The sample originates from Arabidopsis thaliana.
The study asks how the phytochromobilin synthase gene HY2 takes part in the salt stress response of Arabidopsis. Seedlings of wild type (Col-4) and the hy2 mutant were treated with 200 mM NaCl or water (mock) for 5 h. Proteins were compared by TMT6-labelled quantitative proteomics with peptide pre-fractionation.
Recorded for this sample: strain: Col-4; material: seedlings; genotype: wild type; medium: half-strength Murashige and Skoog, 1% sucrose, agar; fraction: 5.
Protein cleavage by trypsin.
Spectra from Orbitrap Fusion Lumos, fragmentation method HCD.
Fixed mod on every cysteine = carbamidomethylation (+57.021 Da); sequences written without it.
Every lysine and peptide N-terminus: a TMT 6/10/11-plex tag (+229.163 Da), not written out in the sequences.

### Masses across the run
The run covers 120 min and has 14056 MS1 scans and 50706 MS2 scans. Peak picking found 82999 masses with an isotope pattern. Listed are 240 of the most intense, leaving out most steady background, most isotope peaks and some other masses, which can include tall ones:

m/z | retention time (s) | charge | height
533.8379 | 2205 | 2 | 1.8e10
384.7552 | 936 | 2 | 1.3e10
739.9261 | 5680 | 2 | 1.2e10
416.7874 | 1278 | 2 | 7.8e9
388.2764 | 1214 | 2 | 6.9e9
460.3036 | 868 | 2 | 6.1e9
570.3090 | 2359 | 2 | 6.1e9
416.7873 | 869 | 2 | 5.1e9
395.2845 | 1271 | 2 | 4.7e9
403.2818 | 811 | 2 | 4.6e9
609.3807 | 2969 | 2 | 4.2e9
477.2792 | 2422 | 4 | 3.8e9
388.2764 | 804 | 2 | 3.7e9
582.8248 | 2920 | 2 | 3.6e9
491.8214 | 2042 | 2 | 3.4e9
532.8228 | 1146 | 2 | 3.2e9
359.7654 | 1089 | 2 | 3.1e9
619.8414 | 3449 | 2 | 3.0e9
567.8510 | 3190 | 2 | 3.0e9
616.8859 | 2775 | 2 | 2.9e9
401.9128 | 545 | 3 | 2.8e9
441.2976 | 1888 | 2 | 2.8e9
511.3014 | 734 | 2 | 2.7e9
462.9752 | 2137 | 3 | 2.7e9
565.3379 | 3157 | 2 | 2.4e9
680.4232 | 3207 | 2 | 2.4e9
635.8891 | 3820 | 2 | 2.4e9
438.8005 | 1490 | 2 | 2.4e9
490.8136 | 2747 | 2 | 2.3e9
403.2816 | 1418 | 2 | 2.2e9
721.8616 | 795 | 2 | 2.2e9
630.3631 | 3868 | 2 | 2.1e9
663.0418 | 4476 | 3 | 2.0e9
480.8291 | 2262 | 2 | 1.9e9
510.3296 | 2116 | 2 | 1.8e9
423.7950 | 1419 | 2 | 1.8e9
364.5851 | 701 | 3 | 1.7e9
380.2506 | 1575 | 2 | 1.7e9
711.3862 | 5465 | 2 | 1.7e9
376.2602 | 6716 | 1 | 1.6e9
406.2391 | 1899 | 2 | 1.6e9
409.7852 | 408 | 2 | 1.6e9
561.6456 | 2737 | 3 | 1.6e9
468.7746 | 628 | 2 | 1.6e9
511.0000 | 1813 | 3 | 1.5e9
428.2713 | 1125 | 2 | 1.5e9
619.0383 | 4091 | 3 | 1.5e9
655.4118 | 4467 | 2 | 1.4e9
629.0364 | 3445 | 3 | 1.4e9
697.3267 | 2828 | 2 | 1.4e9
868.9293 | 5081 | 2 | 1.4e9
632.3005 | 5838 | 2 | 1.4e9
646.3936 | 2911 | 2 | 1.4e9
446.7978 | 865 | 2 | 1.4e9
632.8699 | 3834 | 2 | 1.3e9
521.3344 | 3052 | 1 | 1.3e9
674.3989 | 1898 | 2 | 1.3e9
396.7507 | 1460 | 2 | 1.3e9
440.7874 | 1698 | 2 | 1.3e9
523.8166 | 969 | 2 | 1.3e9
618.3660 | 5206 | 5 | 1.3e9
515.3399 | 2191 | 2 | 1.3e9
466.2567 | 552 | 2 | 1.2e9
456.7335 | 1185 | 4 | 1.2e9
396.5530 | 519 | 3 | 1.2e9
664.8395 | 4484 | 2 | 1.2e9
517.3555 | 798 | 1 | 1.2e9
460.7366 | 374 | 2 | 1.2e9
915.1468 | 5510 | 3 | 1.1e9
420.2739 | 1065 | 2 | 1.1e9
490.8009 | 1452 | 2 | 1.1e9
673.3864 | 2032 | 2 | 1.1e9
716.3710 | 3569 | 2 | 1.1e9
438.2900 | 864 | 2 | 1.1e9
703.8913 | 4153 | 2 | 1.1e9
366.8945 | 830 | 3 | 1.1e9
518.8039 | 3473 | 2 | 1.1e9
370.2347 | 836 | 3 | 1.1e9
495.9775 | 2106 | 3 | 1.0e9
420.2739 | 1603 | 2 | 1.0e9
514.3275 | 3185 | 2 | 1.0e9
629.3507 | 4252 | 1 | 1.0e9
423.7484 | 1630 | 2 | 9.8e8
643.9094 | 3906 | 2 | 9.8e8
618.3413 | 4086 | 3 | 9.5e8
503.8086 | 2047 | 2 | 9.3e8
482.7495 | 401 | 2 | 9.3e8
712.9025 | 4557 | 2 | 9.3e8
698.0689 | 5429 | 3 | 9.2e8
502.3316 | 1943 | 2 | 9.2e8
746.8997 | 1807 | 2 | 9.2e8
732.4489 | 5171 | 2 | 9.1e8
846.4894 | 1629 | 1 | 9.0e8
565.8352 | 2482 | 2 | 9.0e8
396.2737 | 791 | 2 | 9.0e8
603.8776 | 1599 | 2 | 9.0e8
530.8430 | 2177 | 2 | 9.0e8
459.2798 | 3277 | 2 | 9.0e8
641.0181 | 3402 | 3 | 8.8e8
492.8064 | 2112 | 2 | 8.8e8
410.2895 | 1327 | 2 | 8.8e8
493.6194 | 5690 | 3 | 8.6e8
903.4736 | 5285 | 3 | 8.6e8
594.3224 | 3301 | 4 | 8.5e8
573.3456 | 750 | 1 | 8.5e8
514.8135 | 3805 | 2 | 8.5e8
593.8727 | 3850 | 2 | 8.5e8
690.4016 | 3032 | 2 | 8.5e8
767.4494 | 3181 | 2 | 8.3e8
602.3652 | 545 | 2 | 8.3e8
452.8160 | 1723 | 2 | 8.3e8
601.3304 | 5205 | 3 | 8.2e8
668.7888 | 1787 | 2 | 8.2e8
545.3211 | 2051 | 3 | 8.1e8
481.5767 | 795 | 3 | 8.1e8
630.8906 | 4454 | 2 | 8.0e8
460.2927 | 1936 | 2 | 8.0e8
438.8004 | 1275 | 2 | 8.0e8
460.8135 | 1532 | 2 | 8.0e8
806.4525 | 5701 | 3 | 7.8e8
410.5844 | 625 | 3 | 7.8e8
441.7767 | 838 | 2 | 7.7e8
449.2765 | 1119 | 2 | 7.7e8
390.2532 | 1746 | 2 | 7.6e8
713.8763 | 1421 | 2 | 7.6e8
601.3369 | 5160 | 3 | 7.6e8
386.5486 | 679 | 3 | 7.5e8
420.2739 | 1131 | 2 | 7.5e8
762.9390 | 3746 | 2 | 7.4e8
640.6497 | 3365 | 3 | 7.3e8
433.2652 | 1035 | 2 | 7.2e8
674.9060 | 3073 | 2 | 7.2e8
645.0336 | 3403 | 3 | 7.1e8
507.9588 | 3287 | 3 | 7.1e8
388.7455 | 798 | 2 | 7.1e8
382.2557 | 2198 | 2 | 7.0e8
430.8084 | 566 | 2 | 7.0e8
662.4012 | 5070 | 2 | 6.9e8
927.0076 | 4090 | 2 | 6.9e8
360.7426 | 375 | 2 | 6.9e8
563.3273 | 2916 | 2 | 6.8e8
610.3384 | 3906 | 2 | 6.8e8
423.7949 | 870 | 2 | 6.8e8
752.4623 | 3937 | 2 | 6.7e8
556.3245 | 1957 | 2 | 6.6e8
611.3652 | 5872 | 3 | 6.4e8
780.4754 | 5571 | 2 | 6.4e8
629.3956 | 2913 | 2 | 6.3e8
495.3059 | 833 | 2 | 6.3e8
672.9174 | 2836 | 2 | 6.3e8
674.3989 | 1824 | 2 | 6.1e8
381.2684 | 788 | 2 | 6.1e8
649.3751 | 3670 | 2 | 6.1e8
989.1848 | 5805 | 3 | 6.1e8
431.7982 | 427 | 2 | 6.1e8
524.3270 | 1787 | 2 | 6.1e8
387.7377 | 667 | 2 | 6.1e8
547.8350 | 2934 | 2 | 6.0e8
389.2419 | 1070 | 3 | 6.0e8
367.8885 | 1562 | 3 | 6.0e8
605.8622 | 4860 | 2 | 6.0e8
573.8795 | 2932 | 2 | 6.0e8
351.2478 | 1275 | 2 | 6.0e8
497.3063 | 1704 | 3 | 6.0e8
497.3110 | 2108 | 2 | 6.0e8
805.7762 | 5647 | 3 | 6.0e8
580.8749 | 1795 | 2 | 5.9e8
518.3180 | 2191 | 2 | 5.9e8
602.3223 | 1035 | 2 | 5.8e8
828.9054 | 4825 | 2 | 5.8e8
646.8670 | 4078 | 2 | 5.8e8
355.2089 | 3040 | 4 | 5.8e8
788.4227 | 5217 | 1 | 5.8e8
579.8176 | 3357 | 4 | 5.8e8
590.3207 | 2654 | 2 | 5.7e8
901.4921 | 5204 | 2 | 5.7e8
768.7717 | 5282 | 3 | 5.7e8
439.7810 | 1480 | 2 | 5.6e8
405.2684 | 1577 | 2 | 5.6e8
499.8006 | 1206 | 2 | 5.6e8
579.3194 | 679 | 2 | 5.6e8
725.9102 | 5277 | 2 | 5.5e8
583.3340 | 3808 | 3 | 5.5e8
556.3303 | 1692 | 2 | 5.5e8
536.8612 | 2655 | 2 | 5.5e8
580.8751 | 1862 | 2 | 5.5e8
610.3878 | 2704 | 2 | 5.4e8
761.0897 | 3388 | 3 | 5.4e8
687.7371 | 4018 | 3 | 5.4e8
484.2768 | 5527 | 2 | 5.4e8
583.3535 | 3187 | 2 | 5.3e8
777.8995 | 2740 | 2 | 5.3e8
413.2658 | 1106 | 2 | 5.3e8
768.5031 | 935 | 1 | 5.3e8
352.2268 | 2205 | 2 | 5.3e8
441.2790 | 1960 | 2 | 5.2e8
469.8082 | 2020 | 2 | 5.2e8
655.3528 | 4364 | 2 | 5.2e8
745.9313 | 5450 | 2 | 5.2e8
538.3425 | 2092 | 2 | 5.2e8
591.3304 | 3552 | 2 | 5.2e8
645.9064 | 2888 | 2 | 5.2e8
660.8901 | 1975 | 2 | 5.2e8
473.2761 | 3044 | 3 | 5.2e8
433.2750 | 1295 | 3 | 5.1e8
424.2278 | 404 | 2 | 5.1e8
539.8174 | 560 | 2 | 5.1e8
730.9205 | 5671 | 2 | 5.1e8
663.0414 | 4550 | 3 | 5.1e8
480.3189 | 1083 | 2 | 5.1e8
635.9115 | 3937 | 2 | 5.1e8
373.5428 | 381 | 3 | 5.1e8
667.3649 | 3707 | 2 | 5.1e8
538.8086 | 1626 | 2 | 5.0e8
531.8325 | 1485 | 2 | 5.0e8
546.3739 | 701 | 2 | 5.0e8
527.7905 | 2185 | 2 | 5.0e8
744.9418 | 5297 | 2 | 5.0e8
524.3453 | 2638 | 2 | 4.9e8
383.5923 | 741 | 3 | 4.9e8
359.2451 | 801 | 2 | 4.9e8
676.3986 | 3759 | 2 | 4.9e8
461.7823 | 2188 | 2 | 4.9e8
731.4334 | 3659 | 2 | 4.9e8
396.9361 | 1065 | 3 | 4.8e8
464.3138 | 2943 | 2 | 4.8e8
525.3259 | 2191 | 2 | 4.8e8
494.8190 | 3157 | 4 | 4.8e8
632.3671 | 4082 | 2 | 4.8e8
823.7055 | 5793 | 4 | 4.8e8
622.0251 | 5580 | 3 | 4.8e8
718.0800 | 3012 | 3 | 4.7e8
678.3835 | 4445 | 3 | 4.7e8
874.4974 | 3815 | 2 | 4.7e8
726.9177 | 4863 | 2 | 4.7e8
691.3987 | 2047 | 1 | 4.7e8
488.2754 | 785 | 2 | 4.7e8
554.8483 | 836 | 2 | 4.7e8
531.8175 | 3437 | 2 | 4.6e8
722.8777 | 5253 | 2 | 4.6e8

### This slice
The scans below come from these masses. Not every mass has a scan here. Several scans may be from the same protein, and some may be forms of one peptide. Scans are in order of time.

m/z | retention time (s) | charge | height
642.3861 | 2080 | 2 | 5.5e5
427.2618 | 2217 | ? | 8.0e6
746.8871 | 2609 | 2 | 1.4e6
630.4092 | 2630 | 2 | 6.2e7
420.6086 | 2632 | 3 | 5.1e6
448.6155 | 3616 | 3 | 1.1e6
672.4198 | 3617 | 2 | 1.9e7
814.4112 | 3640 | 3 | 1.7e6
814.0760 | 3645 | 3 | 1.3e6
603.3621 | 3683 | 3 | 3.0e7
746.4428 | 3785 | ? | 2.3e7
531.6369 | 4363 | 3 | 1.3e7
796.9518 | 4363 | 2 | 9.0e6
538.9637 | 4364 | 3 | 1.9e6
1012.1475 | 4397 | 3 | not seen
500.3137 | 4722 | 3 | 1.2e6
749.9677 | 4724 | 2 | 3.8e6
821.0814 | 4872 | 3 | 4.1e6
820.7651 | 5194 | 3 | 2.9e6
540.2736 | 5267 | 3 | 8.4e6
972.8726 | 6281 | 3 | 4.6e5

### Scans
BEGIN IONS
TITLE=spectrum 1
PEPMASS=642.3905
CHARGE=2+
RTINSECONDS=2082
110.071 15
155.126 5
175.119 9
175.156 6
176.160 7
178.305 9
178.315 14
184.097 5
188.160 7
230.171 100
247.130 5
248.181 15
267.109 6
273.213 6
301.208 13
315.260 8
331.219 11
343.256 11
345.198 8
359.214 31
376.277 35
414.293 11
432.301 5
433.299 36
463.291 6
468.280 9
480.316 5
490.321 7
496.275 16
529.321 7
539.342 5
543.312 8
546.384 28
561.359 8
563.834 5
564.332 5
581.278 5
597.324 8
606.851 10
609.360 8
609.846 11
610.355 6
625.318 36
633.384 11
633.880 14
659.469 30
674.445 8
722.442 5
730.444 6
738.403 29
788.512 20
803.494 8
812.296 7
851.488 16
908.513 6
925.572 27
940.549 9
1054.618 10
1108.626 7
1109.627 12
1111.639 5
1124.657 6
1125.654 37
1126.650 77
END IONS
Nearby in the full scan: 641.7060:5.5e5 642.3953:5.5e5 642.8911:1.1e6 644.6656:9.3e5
Fragment annotation:
* 376.277 = y1 +K
* 433.299 = y2 +G
* 546.384 = y3 +L
* 659.469 = y4 +L
* 788.512 = y5 +E
* 925.572 = y6 +H
* 463.291 = y6(2+)
* 359.214 = b1 +E
* 496.275 = b2 +H
* 625.318 = b3 +E
* 738.403 = b4 +L
* 851.488 = b5 +L
* 908.513 = b6 +G
* 331.219 = a1
* 468.280 = a2
* 597.324 = a3
* 633.384 = parent-H2O(2+)
* 633.880 = parent-NH3(2+)
* 267.109 = internal HE
* 110.071 = H immonium
* 230.171 = intact tag
Peptide call: EHELLGK
Probability: 99%
Source protein: Ribonuclease J (RNJ, Q84W56)
Probable second peptide in the scan: LHELANK [z=2] - b2 480.316, y2 490.321, y3 561.359, b3 609.360, y4 674.445, b4 722.442, y6 940.549

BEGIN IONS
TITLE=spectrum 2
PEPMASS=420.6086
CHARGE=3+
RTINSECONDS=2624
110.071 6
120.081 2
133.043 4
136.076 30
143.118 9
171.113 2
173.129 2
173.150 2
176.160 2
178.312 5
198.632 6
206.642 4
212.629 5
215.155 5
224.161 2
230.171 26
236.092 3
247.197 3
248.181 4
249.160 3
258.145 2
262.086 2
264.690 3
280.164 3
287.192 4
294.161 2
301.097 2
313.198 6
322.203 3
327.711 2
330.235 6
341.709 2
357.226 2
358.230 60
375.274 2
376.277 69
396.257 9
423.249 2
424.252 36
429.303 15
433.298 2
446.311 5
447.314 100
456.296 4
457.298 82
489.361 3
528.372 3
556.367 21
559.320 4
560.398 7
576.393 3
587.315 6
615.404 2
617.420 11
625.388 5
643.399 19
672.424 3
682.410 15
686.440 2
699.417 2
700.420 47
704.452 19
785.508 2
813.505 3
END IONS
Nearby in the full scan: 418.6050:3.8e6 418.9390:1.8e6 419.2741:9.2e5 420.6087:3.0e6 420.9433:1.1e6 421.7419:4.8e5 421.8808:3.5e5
Fragment annotation:
* 376.277 = y1 +K
* 447.314 = y2 +A
* 224.161 = y2(2+)
* 560.398 = y3 +L
* 617.420 = y4 +G
* 704.452 = y5 +S
* 358.230 = b1 +Q
* 457.298 = b2 +V
* 556.367 = b3 +V
* 643.399 = b4 +S
* 700.420 = b5 +G
* 813.505 = b6 +L
* 686.440 = y5-H2O
* 785.508 = y6-H2O
* 625.388 = b4-H2O
* 682.410 = b5-H2O
* 330.235 = a1
* 429.303 = a2
* 528.372 = a3
* 615.404 = a4
* 672.424 = a5
* 143.118 = internal GL-CO
* 171.113 = internal GL
* 258.145 = internal SGL
* 230.171 = intact tag
Peptide call: QVVSGLAK
Probability: 99%
Source protein: Nucleic acid-binding, OB-fold-like protein (At2g40660, Q93VB0)

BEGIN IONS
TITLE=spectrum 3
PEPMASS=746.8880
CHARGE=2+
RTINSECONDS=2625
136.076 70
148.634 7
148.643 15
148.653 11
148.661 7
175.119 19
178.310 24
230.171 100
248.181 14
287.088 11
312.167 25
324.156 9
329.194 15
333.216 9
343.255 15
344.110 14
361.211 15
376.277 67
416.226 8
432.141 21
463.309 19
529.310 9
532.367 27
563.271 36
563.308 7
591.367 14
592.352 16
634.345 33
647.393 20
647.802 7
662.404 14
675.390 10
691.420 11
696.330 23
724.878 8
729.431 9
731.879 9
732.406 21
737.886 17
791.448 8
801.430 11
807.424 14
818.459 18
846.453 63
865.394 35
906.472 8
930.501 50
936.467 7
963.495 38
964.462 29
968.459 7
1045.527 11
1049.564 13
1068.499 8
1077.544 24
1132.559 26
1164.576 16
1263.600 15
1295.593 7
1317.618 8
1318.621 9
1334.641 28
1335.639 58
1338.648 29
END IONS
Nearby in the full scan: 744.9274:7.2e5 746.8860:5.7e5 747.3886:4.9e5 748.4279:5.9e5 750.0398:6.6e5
Fragment annotation:
* 175.119 = y1 +R
* 329.194 = y3 +PG
* 416.226 = y4 +S
* 529.310 = y5 +L
* 930.501 = y9
* 1045.527 = y10 +D
* 1132.559 = y11 +S
* 361.211 = b1 +M
* 563.271 = b3 +SD
* 865.394 = b6 +STN
* 964.462 = b7 +V
* 1077.544 = b8 +L
* 1164.576 = b9 +S
* 312.167 = y3-NH3
* 333.216 = a1
* 936.467 = a7
* 737.886 = parent-H2O(2+)
* 230.171 = intact tag
Peptide call: MSDSTNVLSPGR
Probability: 99%
Source protein: Ribonuclease J (RNJ, Q84W56)

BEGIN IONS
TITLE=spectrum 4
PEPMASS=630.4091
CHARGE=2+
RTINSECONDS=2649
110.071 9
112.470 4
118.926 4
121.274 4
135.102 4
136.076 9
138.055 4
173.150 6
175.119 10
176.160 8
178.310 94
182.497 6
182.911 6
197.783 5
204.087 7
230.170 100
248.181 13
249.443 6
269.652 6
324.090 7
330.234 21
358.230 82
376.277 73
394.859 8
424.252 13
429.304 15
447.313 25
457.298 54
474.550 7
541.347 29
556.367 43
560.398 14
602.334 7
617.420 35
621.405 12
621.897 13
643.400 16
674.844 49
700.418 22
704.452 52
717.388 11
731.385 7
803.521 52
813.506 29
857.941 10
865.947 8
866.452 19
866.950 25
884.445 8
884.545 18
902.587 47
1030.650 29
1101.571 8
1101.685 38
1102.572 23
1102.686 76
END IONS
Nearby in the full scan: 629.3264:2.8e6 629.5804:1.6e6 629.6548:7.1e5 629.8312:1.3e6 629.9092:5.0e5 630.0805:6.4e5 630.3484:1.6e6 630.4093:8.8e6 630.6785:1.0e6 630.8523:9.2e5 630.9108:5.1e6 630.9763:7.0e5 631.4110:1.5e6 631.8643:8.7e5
The same neutral mass as scan 2, at another charge and at about the same time. The peaks in common include scan 2's b4, b5, b6, y1, y2, y3, y4 and y5.
Fragment annotation:
* 376.277 = y1 +K
* 447.313 = y2 +A
* 560.398 = y3 +L
* 617.420 = y4 +G
* 704.452 = y5 +S
* 803.521 = y6 +V
* 902.587 = y7 +V
* 358.230 = b1 +Q
* 457.298 = b2 +V
* 556.367 = b3 +V
* 643.400 = b4 +S
* 700.418 = b5 +G
* 813.506 = b6 +L
* 884.545 = b7 +A
* 330.234 = a1
* 429.304 = a2
* 621.405 = parent-H2O(2+)
* 621.897 = parent-NH3(2+)
* 230.170 = intact tag
Peptide call: QVVSGLAK
Probability: 99%
Source protein: Nucleic acid-binding, OB-fold-like protein (At2g40660, Q93VB0)

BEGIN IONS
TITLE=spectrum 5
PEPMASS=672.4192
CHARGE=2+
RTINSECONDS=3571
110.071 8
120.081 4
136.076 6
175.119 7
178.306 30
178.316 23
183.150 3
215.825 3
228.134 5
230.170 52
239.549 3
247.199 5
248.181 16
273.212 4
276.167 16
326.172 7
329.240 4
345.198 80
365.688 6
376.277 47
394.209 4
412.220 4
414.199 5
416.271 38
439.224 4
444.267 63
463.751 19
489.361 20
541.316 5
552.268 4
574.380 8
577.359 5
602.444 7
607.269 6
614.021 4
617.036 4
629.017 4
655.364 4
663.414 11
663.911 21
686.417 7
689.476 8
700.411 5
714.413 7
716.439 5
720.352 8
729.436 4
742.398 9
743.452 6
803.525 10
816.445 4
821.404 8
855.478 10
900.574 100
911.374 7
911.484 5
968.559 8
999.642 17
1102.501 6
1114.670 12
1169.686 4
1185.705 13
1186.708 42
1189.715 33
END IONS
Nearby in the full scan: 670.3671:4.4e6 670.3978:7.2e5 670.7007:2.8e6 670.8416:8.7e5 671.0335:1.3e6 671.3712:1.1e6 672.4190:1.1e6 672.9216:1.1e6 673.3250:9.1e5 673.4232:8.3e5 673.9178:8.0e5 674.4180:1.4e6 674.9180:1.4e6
Fragment annotation:
* 376.277 = y1 +K
* 489.361 = y2 +L
* 602.444 = y3 +L
* 689.476 = y4 +S
* 803.525 = y5 +N
* 900.574 = y6 +P
* 999.642 = y7 +V
* 345.198 = b1 +D
* 444.267 = b2 +V
* 541.316 = b3 +P
* 655.364 = b4 +N
* 742.398 = b5 +S
* 855.478 = b6 +L
* 968.559 = b7 +L
* 416.271 = a2
* 663.414 = parent-H2O(2+)
* 663.911 = parent-NH3(2+)
* 412.220 = internal PNSL
* 230.170 = intact tag
Peptide call: DVPNSLLK
Probability: 99%
Source protein: YTH domain-containing protein ECT2 (ECT2, Q9LJE5) (or a close relative)

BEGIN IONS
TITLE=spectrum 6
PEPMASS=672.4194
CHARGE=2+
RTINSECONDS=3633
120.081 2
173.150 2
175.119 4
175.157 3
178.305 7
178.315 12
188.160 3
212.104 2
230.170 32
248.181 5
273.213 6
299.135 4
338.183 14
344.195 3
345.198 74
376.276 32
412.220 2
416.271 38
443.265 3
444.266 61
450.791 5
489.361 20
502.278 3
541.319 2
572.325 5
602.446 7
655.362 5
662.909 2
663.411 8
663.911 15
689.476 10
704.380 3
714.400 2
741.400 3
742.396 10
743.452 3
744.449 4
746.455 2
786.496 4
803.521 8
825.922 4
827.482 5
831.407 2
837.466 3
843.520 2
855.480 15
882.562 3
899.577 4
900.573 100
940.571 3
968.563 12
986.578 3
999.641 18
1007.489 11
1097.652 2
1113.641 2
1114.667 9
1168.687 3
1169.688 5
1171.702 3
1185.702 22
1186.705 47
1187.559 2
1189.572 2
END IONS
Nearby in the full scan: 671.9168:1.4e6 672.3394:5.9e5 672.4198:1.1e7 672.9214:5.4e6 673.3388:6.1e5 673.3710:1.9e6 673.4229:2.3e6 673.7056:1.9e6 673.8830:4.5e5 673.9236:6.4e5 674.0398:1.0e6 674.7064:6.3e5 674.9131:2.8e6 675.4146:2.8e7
The same precursor as scan 5. Recurring here: that scan's b7, y1, y2, y3, y4, y5, y6 and y7.
Fragment annotation:
* 376.276 = y1 +K
* 489.361 = y2 +L
* 602.446 = y3 +L
* 689.476 = y4 +S
* 803.521 = y5 +N
* 900.573 = y6 +P
* 450.791 = y6(2+)
* 999.641 = y7 +V
* 345.198 = b1 +D
* 444.266 = b2 +V
* 541.319 = b3 +P
* 655.362 = b4 +N
* 742.396 = b5 +S
* 855.480 = b6 +L
* 968.563 = b7 +L
* 786.496 = y5-NH3
* 882.562 = y6-H2O
* 837.466 = b6-H2O
* 416.271 = a2
* 714.400 = a5
* 827.482 = a6
* 940.571 = a7
* 663.411 = parent-H2O(2+)
* 663.911 = parent-NH3(2+)
* 212.104 = internal PN
* 299.135 = internal PNS
* 412.220 = internal PNSL
* 230.170 = intact tag
Peptide call: DVPNSLLK
Probability: 99%
Source protein: YTH domain-containing protein ECT2 (ECT2, Q9LJE5) (or a close relative)

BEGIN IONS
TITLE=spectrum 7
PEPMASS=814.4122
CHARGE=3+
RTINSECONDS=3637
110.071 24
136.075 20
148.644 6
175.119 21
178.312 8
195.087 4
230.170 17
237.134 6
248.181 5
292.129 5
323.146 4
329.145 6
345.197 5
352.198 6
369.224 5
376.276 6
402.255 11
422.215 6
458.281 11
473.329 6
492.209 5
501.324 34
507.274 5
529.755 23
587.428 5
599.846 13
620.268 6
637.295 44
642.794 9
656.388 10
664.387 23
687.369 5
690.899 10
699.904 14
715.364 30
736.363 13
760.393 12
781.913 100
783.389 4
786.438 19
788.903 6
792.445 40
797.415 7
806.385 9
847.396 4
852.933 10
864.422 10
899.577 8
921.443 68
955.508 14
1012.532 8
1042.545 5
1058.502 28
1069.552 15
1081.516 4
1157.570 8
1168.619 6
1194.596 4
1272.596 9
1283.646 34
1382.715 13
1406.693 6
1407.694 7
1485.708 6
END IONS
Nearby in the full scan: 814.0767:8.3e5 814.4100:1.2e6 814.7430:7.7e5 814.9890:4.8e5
Fragment annotation:
* 175.119 = y1 +R
* 637.295 = y5
* 736.363 = y6 +V
* 864.422 = y7 +Q
* 921.443 = y8 +G
* 1058.502 = y9 +H
* 529.755 = y9(2+)
* 1157.570 = y10 +V
* 1272.596 = y11 +D
* 1485.708 = y14 +GGV
* 402.255 = b2 +TA
* 501.324 = b3 +V
* 664.387 = b4 +Y
* 792.445 = b5 +Q
* 955.508 = b6 +Y
* 1012.532 = b7 +G
* 1069.552 = b8 +G
* 1168.619 = b9 +V
* 1283.646 = b10 +D
* 1382.715 = b11 +V
* 760.393 = b12(2+) +H
* 788.903 = b13(2+) +G
* 852.933 = b14(2+) +Q
* 620.268 = y5-NH3
* 847.396 = y7-NH3
* 473.329 = a3
* 195.087 = internal HG
* 237.134 = internal VH
* 292.129 = internal YQ
* 323.146 = internal HGQ
* 329.145 = internal GGVD
* 422.215 = internal VHGQ
* 110.071 = H immonium
* 136.075 = Y immonium
* 230.170 = intact tag
Peptide call: TAVYQYGGVDVHGQVPSYDR with an M+1 precursor
Probability: 99%
Source protein: YTH domain-containing protein ECT2 (ECT2, Q9LJE5)

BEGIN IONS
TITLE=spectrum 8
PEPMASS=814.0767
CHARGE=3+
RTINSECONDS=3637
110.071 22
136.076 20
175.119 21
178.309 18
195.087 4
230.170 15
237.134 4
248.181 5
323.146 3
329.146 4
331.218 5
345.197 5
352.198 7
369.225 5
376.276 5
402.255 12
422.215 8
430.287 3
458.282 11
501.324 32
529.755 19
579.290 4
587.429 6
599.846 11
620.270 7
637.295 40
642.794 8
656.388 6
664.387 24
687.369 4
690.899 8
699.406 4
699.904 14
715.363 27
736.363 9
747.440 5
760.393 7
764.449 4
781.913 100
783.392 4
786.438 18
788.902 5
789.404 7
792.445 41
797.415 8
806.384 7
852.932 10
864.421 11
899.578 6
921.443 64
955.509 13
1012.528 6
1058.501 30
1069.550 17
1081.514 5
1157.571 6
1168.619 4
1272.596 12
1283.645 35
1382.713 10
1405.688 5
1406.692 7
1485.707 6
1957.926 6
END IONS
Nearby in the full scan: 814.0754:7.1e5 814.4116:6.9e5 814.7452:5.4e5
Fragment annotation:
* 175.119 = y1 +R
* 637.295 = y5
* 736.363 = y6 +V
* 864.421 = y7 +Q
* 921.443 = y8 +G
* 1058.501 = y9 +H
* 529.755 = y9(2+)
* 1157.571 = y10 +V
* 579.290 = y10(2+)
* 1272.596 = y11 +D
* 1485.707 = y14 +GGV
* 331.218 = b1 +T
* 402.255 = b2 +A
* 501.324 = b3 +V
* 664.387 = b4 +Y
* 792.445 = b5 +Q
* 955.509 = b6 +Y
* 1012.528 = b7 +G
* 1069.550 = b8 +G
* 1168.619 = b9 +V
* 1283.645 = b10 +D
* 1382.713 = b11 +V
* 760.393 = b12(2+) +H
* 788.902 = b13(2+) +G
* 852.932 = b14(2+) +Q
* 620.270 = y5-NH3
* 764.449 = a5
* 195.087 = internal HG
* 237.134 = internal VH
* 323.146 = internal HGQ
* 329.146 = internal GGVD
* 422.215 = internal VHGQ
* 110.071 = H immonium
* 136.076 = Y immonium
* 230.170 = intact tag
* 789.404 = b13(2+)+i
Peptide call: TAVYQYGGVDVHGQVPSYDR
Probability: 99%
Source protein: YTH domain-containing protein ECT2 (ECT2, Q9LJE5)

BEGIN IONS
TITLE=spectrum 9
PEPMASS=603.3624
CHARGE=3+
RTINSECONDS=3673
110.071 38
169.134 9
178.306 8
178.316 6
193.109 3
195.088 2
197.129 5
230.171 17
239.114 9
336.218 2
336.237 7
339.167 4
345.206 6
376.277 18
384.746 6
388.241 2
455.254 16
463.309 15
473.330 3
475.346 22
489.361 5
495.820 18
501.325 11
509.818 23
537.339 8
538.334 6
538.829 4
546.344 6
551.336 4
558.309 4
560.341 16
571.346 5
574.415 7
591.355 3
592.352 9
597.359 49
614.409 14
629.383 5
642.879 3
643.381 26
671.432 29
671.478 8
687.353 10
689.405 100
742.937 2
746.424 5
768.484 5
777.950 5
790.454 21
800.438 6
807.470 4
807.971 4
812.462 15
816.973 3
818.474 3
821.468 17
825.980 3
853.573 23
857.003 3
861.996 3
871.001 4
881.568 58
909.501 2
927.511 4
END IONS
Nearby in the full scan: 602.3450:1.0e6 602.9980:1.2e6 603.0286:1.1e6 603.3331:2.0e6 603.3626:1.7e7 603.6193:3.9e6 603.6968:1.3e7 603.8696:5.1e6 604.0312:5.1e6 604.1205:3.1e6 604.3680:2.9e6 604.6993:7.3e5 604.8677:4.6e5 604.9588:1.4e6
Fragment annotation:
* 376.277 = y1 +K
* 463.309 = y2 +S
* 592.352 = y3 +E
* 689.405 = y4 +P
* 345.206 = y4(2+)
* 790.454 = y5 +T
* 927.511 = y6 +H
* 388.241 = b2 +GT
* 501.325 = b3 +L
* 614.409 = b4 +L
* 671.432 = b5 +G
* 768.484 = b6 +P
* 881.568 = b7 +L
* 509.818 = b8(2+) +H
* 560.341 = b9(2+) +T
* 909.501 = y6-H2O
* 455.254 = y6-H2O(2+)
* 551.336 = b9-H2O(2+)
* 473.330 = a3
* 853.573 = a7
* 597.359 = parent-H2O(3+)
* 239.114 = internal HT
* 110.071 = H immonium
* 230.171 = intact tag
Peptide call: GTLLGPLHTPESK
Probability: 99%
Source protein: Aldehyde dehydrogenase family 7 member B4 (ALDH7B4, Q9SYG7)
Probable second peptide in the scan: AQEEIQKPTASVPVVK [z=4] - y2 475.346, b3 558.309, y3 574.415, b4 687.353, b5 800.438

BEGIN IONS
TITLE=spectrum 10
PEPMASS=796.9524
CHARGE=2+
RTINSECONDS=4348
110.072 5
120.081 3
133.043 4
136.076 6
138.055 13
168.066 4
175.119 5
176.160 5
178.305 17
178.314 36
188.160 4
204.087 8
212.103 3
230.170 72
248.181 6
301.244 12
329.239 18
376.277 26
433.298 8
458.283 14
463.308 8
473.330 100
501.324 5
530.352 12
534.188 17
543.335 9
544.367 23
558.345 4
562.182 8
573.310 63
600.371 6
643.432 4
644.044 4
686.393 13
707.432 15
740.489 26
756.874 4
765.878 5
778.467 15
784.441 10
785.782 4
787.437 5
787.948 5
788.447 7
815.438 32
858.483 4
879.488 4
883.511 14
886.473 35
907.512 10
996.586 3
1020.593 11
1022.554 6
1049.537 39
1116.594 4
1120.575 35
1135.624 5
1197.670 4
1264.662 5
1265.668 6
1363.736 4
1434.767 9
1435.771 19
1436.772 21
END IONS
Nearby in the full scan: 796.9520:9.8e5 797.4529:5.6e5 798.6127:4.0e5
Fragment annotation:
* 376.277 = y1 +K
* 473.330 = y2 +P
* 544.367 = y3 +A
* 707.432 = y4 +Y
* 778.467 = y5 +A
* 907.512 = y6 +E
* 1020.593 = y7 +I
* 1135.624 = y8 +D
* 1264.662 = y9 +E
* 329.239 = b1 +V
* 458.283 = b2 +E
* 573.310 = b3 +D
* 686.393 = b4 +I
* 815.438 = b5 +E
* 886.473 = b6 +A
* 1049.537 = b7 +Y
* 1120.575 = b8 +A
* 301.244 = a1
* 787.437 = a5
* 858.483 = a6
* 787.948 = parent-H2O(2+)
* 136.076 = Y immonium
* 230.170 = intact tag
* 788.447 = parent-H2O(2+)+i
* 1265.668 = y9+i
Peptide call: VEDIEAYAPK
Probability: 99%
Source protein: Ribonuclease J (RNJ, Q84W56)

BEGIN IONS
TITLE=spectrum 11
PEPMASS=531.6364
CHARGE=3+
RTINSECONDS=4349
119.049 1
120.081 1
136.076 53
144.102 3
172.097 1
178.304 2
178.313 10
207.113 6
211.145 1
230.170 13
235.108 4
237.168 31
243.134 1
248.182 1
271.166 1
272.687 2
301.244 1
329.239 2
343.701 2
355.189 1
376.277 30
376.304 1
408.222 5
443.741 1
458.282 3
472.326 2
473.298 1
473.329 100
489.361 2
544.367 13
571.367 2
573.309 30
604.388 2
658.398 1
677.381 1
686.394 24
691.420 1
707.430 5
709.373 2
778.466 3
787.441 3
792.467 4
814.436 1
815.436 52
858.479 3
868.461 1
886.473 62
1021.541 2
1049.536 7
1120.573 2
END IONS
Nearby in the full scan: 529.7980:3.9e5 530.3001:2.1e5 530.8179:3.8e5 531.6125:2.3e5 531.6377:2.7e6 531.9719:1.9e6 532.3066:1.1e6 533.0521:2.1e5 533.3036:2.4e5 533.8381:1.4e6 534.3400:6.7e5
Same neutral mass as scan 10, at another charge and at about the same time. Shared peaks include scan 10's b6, b7, b8, y1, y2, y3, y4 and y5.
Fragment annotation:
* 376.277 = y1 +K
* 473.329 = y2 +P
* 237.168 = y2(2+)
* 544.367 = y3 +A
* 272.687 = y3(2+)
* 707.430 = y4 +Y
* 778.466 = y5 +A
* 329.239 = b1 +V
* 458.282 = b2 +E
* 573.309 = b3 +D
* 686.394 = b4 +I
* 815.436 = b5 +E
* 886.473 = b6 +A
* 1049.536 = b7 +Y
* 1120.573 = b8 +A
* 868.461 = b6-H2O
* 301.244 = a1
* 658.398 = a4
* 787.441 = a5
* 858.479 = a6
* 1021.541 = a7
* 207.113 = internal AY-CO
* 235.108 = internal AY
* 243.134 = internal IE
* 136.076 = Y immonium
* 230.170 = intact tag
Peptide call: VEDIEAYAPK
Probability: 99%
Source protein: Ribonuclease J (RNJ, Q84W56)

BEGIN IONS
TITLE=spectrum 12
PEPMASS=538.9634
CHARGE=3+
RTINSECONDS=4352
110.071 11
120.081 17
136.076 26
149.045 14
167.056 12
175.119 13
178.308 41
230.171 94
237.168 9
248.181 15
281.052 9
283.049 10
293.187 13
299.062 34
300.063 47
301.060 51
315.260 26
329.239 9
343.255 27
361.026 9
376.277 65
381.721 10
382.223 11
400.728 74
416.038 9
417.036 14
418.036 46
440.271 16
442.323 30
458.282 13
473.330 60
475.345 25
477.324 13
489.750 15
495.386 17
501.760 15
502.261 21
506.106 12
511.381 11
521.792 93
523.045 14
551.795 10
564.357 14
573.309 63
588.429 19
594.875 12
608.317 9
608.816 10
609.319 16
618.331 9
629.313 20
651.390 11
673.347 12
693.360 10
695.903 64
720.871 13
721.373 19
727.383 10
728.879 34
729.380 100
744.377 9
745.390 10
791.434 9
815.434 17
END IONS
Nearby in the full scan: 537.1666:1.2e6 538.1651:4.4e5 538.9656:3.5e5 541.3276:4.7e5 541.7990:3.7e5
Fragment annotation: nothing assigned
Peptide call: unidentified

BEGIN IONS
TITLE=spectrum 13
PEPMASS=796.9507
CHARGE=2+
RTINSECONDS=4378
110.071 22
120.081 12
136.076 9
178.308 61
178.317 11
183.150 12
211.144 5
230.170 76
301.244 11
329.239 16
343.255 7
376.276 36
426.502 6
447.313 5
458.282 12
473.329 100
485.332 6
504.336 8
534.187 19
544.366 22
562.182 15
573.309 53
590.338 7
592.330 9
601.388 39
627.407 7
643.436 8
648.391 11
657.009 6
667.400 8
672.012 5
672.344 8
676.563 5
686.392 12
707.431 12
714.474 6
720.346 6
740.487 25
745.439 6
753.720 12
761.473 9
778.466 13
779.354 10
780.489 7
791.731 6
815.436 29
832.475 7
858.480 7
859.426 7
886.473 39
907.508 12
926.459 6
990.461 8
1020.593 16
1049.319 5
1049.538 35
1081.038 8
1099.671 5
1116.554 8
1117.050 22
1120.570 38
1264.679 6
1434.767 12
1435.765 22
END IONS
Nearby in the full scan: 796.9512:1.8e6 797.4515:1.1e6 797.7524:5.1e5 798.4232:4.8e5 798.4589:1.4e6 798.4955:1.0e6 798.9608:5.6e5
The same neutral mass as scan 11, at another charge and at about the same time. Shared peaks include that scan's b6, b7, b8, y1, y2, y3, y4 and y5.
Fragment annotation:
* 376.276 = y1 +K
* 473.329 = y2 +P
* 544.366 = y3 +A
* 707.431 = y4 +Y
* 778.466 = y5 +A
* 907.508 = y6 +E
* 1020.593 = y7 +I
* 329.239 = b1 +V
* 458.282 = b2 +E
* 573.309 = b3 +D
* 686.392 = b4 +I
* 815.436 = b5 +E
* 886.473 = b6 +A
* 1049.538 = b7 +Y
* 1120.570 = b8 +A
* 301.244 = a1
* 858.480 = a6
* 136.076 = Y immonium
* 230.170 = intact tag
Peptide call: VEDIEAYAPK
Probability: 99%
Source protein: Ribonuclease J (RNJ, Q84W56)

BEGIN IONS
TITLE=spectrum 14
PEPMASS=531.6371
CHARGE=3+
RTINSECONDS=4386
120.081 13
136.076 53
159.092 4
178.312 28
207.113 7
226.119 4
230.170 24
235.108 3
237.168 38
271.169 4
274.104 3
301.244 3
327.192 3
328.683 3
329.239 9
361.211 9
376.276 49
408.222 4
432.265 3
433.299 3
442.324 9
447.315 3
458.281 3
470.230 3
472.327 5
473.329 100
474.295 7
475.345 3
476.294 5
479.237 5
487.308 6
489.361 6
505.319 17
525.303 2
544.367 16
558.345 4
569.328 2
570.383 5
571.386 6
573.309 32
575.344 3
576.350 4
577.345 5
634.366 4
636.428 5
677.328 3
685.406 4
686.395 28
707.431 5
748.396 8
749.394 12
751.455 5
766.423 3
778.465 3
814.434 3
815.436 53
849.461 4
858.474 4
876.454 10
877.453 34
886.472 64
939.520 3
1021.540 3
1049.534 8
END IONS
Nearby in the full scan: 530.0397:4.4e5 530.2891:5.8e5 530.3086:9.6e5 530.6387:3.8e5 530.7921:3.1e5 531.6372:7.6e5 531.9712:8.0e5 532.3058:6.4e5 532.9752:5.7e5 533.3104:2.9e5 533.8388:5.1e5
Same neutral mass as scan 10, at another charge. Shared peaks include scan 10's b5, b6, b7, y1, y2, y3, y4 and y5.
Fragment annotation:
* 376.276 = y1 +K
* 473.329 = y2 +P
* 237.168 = y2(2+)
* 544.367 = y3 +A
* 707.431 = y4 +Y
* 778.465 = y5 +A
* 329.239 = b1 +V
* 458.281 = b2 +E
* 573.309 = b3 +D
* 686.395 = b4 +I
* 815.436 = b5 +E
* 886.472 = b6 +A
* 1049.534 = b7 +Y
* 301.244 = a1
* 858.474 = a6
* 1021.540 = a7
* 207.113 = internal AY-CO
* 235.108 = internal AY
* 136.076 = Y immonium
* 230.170 = intact tag
Peptide call: VEDIEAYAPK
Probability: 99%
Source protein: Ribonuclease J (RNJ, Q84W56)

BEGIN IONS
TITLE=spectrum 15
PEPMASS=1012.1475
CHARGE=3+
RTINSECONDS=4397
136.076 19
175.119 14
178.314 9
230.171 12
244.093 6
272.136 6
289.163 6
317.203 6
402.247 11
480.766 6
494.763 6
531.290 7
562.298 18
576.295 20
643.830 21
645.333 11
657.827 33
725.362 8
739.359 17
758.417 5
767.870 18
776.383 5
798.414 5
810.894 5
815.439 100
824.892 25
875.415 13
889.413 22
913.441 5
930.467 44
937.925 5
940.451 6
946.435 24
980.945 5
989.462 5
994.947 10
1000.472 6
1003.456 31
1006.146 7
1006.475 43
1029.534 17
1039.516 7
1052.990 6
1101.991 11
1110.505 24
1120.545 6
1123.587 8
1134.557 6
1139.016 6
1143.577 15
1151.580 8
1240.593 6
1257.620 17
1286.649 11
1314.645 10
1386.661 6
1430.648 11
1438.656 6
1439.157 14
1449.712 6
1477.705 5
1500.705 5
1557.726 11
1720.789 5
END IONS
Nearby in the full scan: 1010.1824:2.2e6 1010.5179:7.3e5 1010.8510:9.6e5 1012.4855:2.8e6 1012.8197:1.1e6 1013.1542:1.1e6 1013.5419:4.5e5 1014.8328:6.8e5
Fragment annotation:
* 175.119 = y1 +R
* 289.163 = y2 +N
* 402.247 = y3 +L
* 531.290 = y4 +E
* 645.333 = y5 +N
* 758.417 = y6 +L
* 815.439 = y7 +G
* 930.467 = y8 +D
* 1029.534 = y9 +V
* 1143.577 = y10 +N
* 1257.620 = y11 +N
* 1386.661 = y12 +E
* 1500.705 = y13 +N
* 1557.726 = y14 +G
* 1720.789 = y15 +Y
* 317.203 = b1 +S
* 494.763 = b7(2+)
* 1151.580 = b8 +Y
* 576.295 = b8(2+)
* 1314.645 = b9 +Y
* 657.827 = b9(2+)
* 1477.705 = b10 +Y
* 739.359 = b10(2+)
* 767.870 = b11(2+) +G
* 824.892 = b12(2+) +N
* 889.413 = b13(2+) +E
* 946.435 = b14(2+) +N
* 1003.456 = b15(2+) +N
* 1052.990 = b16(2+) +V
* 1110.505 = b17(2+) +D
* 1139.016 = b18(2+) +G
* 272.136 = y2-NH3
* 798.414 = y7-NH3
* 913.441 = y8-NH3
* 1240.593 = y11-NH3
* 1134.557 = b8-NH3
* 937.925 = b14-NH3(2+)
* 994.947 = b15-NH3(2+)
* 1101.991 = b17-NH3(2+)
* 1123.587 = a8
* 1286.649 = a9
* 1449.712 = a10
* 1006.146 = parent-H2O(3+)
* 1006.475 = parent-NH3(3+)
* 244.093 = internal NE
* 136.076 = Y immonium
* 230.171 = intact tag
Peptide call: SWGR[+14.0157]GNSYYYGNENNVDGLNELNR
Probability: 80%
Source protein: YTH domain-containing protein ECT2 (ECT2, Q9LJE5), if the peptide is right

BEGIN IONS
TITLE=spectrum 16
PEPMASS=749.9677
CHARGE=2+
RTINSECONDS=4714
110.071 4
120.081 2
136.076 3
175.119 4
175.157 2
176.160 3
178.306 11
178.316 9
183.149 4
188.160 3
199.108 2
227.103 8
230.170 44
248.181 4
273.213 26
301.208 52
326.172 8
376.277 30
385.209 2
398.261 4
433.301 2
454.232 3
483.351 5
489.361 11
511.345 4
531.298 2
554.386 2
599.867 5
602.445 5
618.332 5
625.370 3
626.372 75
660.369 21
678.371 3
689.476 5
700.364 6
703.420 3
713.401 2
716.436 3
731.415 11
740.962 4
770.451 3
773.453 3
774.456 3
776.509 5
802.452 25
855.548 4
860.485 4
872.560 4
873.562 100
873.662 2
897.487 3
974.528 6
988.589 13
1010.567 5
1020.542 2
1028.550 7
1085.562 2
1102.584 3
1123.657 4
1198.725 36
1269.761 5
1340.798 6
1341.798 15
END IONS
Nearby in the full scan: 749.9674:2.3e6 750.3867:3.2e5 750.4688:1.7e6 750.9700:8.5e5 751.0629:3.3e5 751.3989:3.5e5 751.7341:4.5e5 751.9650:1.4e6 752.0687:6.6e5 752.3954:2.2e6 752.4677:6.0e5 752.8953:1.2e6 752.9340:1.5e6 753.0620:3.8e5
Fragment annotation:
* 376.277 = y1 +K
* 489.361 = y2 +I
* 602.445 = y3 +L
* 689.476 = y4 +S
* 776.509 = y5 +S
* 873.562 = y6 +P
* 988.589 = y7 +D
* 1198.725 = y9 +PI
* 599.867 = y9(2+)
* 301.208 = b1 +A
* 398.261 = b2 +P
* 511.345 = b3 +I
* 626.372 = b4 +D
* 897.487 = b7 +PSS
* 1010.567 = b8 +L
* 1123.657 = b9 +I
* 855.548 = y6-H2O
* 273.213 = a1
* 483.351 = a3
* 740.962 = parent-H2O(2+)
* 326.172 = internal PID
* 385.209 = internal PSSL
* 230.170 = intact tag
Peptide call: APIDPSSLIK
Probability: 99%
Source protein: Ribonuclease J (RNJ, Q84W56)

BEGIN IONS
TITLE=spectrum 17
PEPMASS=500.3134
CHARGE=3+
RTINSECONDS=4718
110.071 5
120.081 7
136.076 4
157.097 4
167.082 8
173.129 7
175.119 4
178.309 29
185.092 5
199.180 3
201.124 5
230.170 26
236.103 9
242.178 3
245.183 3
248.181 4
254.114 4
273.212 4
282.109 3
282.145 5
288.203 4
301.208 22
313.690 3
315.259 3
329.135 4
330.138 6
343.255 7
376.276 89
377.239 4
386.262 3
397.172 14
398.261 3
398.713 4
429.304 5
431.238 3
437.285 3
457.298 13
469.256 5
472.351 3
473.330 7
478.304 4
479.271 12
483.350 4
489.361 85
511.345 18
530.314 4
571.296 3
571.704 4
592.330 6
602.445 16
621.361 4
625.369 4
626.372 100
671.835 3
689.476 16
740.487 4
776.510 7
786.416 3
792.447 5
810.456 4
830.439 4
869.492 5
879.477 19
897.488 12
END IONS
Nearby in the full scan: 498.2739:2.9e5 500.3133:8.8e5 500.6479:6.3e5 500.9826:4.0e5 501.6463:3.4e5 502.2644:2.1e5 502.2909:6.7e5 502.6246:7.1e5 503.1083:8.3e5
Same neutral mass as scan 16, at another charge and at about the same time. Recurring here: scan 16's b3, b4, b7, y1, y2, y3, y4 and y5.
Fragment annotation:
* 376.276 = y1 +K
* 489.361 = y2 +I
* 245.183 = y2(2+)
* 602.445 = y3 +L
* 689.476 = y4 +S
* 776.510 = y5 +S
* 437.285 = y6(2+) +P
* 301.208 = b1 +A
* 398.261 = b2 +P
* 511.345 = b3 +I
* 626.372 = b4 +D
* 810.456 = b6 +PS
* 897.488 = b7 +S
* 792.447 = b6-H2O
* 879.477 = b7-H2O
* 273.212 = a1
* 483.350 = a3
* 869.492 = a7
* 157.097 = internal PS-CO
* 167.082 = internal PS-H2O
* 173.129 = internal SL-CO
* 185.092 = internal PS
* 201.124 = internal SL
* 230.170 = intact tag
Peptide call: APIDPSSLIK
Probability: 99%
Source protein: Ribonuclease J (RNJ, Q84W56)

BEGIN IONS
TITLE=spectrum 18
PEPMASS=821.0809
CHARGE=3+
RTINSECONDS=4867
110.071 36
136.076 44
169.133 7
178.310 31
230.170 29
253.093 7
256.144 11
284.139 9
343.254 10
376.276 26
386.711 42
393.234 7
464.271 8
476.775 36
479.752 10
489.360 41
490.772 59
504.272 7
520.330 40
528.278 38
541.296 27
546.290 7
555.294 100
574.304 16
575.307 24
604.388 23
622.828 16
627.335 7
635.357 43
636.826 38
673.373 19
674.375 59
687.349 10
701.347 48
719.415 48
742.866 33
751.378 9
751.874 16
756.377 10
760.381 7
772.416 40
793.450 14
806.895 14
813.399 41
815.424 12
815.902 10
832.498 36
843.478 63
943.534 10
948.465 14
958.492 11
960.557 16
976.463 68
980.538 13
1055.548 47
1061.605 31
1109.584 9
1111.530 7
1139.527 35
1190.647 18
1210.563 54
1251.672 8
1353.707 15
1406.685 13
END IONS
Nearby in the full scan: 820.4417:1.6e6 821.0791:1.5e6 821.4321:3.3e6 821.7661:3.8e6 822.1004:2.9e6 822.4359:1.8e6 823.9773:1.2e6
Fragment annotation:
* 376.276 = y1 +K
* 520.330 = y3 +GS
* 635.357 = y4 +D
* 772.416 = y5 +H
* 386.711 = y5(2+)
* 958.492 = y6 +W
* 479.752 = y6(2+)
* 1055.548 = y7 +P
* 528.278 = y7(2+)
* 1251.672 = y9 +PV
* 393.234 = b1 +Y
* 464.271 = b2 +A
* 627.335 = b3 +Y
* 756.377 = b4 +E
* 813.399 = b5 +G
* 976.463 = b6 +Y
* 1139.527 = b7 +Y
* 1210.563 = b8 +A
* 1406.685 = b10 +PV
* 948.465 = a6
* 1111.530 = a7
* 110.071 = H immonium
* 136.076 = Y immonium
* 230.170 = intact tag
Peptide call: YAYEGYYAPVPWHDGSK
Probability: 99%
Source protein: YTH domain-containing protein ECT2 (ECT2, Q9LJE5)
Probable second peptide in the scan: LLSQGDHEYETQIDDLK [z=3] - y2 489.360, y3 604.388, y4 719.415, y5 832.498, b6 843.478, y6 960.557, b7 980.538, y7 1061.605, b8 1109.584, y8 1190.647, y9 1353.707

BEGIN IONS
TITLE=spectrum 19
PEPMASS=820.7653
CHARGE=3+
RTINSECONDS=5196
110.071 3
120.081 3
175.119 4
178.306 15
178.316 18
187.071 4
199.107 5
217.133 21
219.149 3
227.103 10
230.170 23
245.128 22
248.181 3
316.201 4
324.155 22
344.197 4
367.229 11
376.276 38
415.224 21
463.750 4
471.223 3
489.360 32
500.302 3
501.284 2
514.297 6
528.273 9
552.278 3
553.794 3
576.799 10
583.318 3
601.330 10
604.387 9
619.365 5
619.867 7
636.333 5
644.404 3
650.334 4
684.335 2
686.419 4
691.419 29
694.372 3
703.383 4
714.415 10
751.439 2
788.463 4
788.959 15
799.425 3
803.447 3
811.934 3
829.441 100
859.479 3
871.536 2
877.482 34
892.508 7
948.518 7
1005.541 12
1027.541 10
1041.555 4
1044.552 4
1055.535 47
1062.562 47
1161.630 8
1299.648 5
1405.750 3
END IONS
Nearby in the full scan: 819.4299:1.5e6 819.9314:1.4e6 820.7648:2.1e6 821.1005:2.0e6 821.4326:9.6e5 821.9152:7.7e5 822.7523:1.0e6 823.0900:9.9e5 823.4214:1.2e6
Fragment annotation:
* 376.276 = y1 +K
* 489.360 = y2 +I
* 604.387 = y3 +D
* 691.419 = y4 +S
* 877.482 = y6 +GE
* 948.518 = y7 +A
* 1005.541 = y8 +G
* 1062.562 = y9 +G
* 1161.630 = y10 +V
* 1405.750 = y12 +PF
* 703.383 = y12(2+)
* 367.229 = b1 +H
* 514.297 = b2 +F
* 601.330 = b3 +S
* 714.415 = b4 +L
* 829.441 = b5 +D
* 415.224 = b5(2+)
* 463.750 = b6(2+) +P
* 1055.535 = b7 +E
* 528.273 = b7(2+)
* 576.799 = b8(2+) +P
* 1299.648 = b9 +F
* 650.334 = b9(2+)
* 859.479 = y6-H2O
* 1044.552 = y9-H2O
* 694.372 = y12-H2O(2+)
* 583.318 = b3-H2O
* 686.419 = a4
* 1027.541 = a7
* 187.071 = internal GE
* 199.107 = internal PE-CO
* 217.133 = internal PF-CO
* 227.103 = internal PE
* 245.128 = internal PF
* 324.155 = internal PEP
* 344.197 = internal PFV
* 471.223 = internal PEPF
* 110.071 = H immonium
* 120.081 = F immonium
* 230.170 = intact tag
Peptide call: HFSLDPEPFVGGAGESDIK
Probability: 99%
Source protein: Nucleic acid-binding, OB-fold-like protein (At2g40660, Q93VB0)

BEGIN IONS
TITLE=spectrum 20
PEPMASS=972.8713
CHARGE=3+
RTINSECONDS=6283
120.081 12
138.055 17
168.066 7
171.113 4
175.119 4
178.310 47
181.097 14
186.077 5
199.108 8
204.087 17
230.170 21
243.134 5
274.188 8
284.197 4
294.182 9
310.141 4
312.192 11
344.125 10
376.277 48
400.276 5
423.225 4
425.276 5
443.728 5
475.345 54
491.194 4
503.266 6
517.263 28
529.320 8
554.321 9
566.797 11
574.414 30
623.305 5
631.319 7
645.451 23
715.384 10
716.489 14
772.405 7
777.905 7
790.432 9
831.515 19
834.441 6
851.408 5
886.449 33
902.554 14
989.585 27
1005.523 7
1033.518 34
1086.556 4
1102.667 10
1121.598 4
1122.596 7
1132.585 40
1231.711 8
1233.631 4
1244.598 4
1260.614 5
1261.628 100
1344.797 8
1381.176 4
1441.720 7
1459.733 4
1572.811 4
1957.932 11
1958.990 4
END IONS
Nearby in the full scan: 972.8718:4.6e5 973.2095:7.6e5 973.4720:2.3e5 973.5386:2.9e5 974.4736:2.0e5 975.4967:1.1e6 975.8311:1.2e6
Fragment annotation:
* 376.277 = y1 +K
* 475.345 = y2 +V
* 574.414 = y3 +V
* 645.451 = y4 +A
* 716.489 = y5 +A
* 831.515 = y6 +D
* 902.554 = y7 +A
* 989.585 = y8 +S
* 1102.667 = y9 +I
* 1231.711 = y10 +E
* 1344.797 = y11 +I
* 400.276 = b2 +AV
* 529.320 = b3 +E
* 715.384 = b5 +GE
* 772.405 = b6 +G
* 886.449 = b7 +N
* 1033.518 = b8 +F
* 1132.585 = b9 +V
* 1261.628 = b10 +E
* 1459.733 = b12 +PT
* 1572.811 = b13 +I
* 1244.598 = b10-NH3
* 1441.720 = b12-H2O
* 1005.523 = a8
* 1233.631 = a10
* 171.113 = internal AV
* 181.097 = internal PT-H2O
* 199.108 = internal PT
* 243.134 = internal IE
* 294.182 = internal PTI-H2O
* 312.192 = internal PTI
* 425.276 = internal PTII
* 554.321 = internal PTIIE
* 120.081 = F immonium
* 230.170 = intact tag
Peptide call: AVEGEGNFVEPTIIEISADAAVVK
Probability: 99%
Source protein: Aldehyde dehydrogenase family 7 member B4 (ALDH7B4, Q9SYG7)

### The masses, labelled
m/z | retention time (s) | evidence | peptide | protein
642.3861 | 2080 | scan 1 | EHELLGK | RNJ
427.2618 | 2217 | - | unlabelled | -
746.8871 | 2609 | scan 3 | MSDSTNVLSPGR | RNJ
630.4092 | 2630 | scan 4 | QVVSGLAK | Nucleic acid-binding, OB-fold-like protein (Q93VB0)
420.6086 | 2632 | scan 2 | QVVSGLAK | Nucleic acid-binding, OB-fold-like protein (Q93VB0)
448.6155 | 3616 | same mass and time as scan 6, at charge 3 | DVPNSLLK | ECT2 (or a close relative)
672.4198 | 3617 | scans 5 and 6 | DVPNSLLK | ECT2 (or a close relative)
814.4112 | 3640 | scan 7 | TAVYQYGGVDVHGQVPSYDR with an M+1 precursor | ECT2
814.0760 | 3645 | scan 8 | TAVYQYGGVDVHGQVPSYDR | ECT2
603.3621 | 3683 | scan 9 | GTLLGPLHTPESK | ALDH7B4
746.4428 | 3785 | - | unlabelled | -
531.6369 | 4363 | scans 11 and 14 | VEDIEAYAPK | RNJ
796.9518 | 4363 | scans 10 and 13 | VEDIEAYAPK | RNJ
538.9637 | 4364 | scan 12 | unlabelled | -
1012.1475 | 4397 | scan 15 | SWGR[+14.0157]GNSYYYGNENNVDGLNELNR (uncertain) | ECT2, if the peptide is right
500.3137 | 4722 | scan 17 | APIDPSSLIK | RNJ
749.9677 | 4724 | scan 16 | APIDPSSLIK | RNJ
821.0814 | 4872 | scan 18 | YAYEGYYAPVPWHDGSK | ECT2
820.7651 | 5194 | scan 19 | HFSLDPEPFVGGAGESDIK | Nucleic acid-binding, OB-fold-like protein (Q93VB0)
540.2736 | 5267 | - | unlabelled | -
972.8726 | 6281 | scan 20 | AVEGEGNFVEPTIIEISADAAVVK | ALDH7B4

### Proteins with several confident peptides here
- Scans 1, 3, 10, 11, 13, 14, 16 and 17: 4 peptides of Ribonuclease J (RNJ, Q84W56). These scans cover residues 297-308, 376-395 and 502-508 of its 911 residues.
- Scans 2, 4 and 19: 2 peptides of Nucleic acid-binding, OB-fold-like protein (At2g40660, Q93VB0). These scans cover residues 16-34 and 265-272 of its 389 residues.
- Scans 5, 6, 7, 8 and 18: 3 peptides of YTH domain-containing protein ECT2 (ECT2, Q9LJE5). These scans cover residues 36-55, 243-259 and 539-546 of its 667 residues. 1 of the peptides could also come from a close relative. Scan 15 may belong here too.
- Scans 9 and 20: 2 peptides of Aldehyde dehydrogenase family 7 member B4 (ALDH7B4, Q9SYG7). These scans cover residues 336-348 and 371-394 of its 508 residues.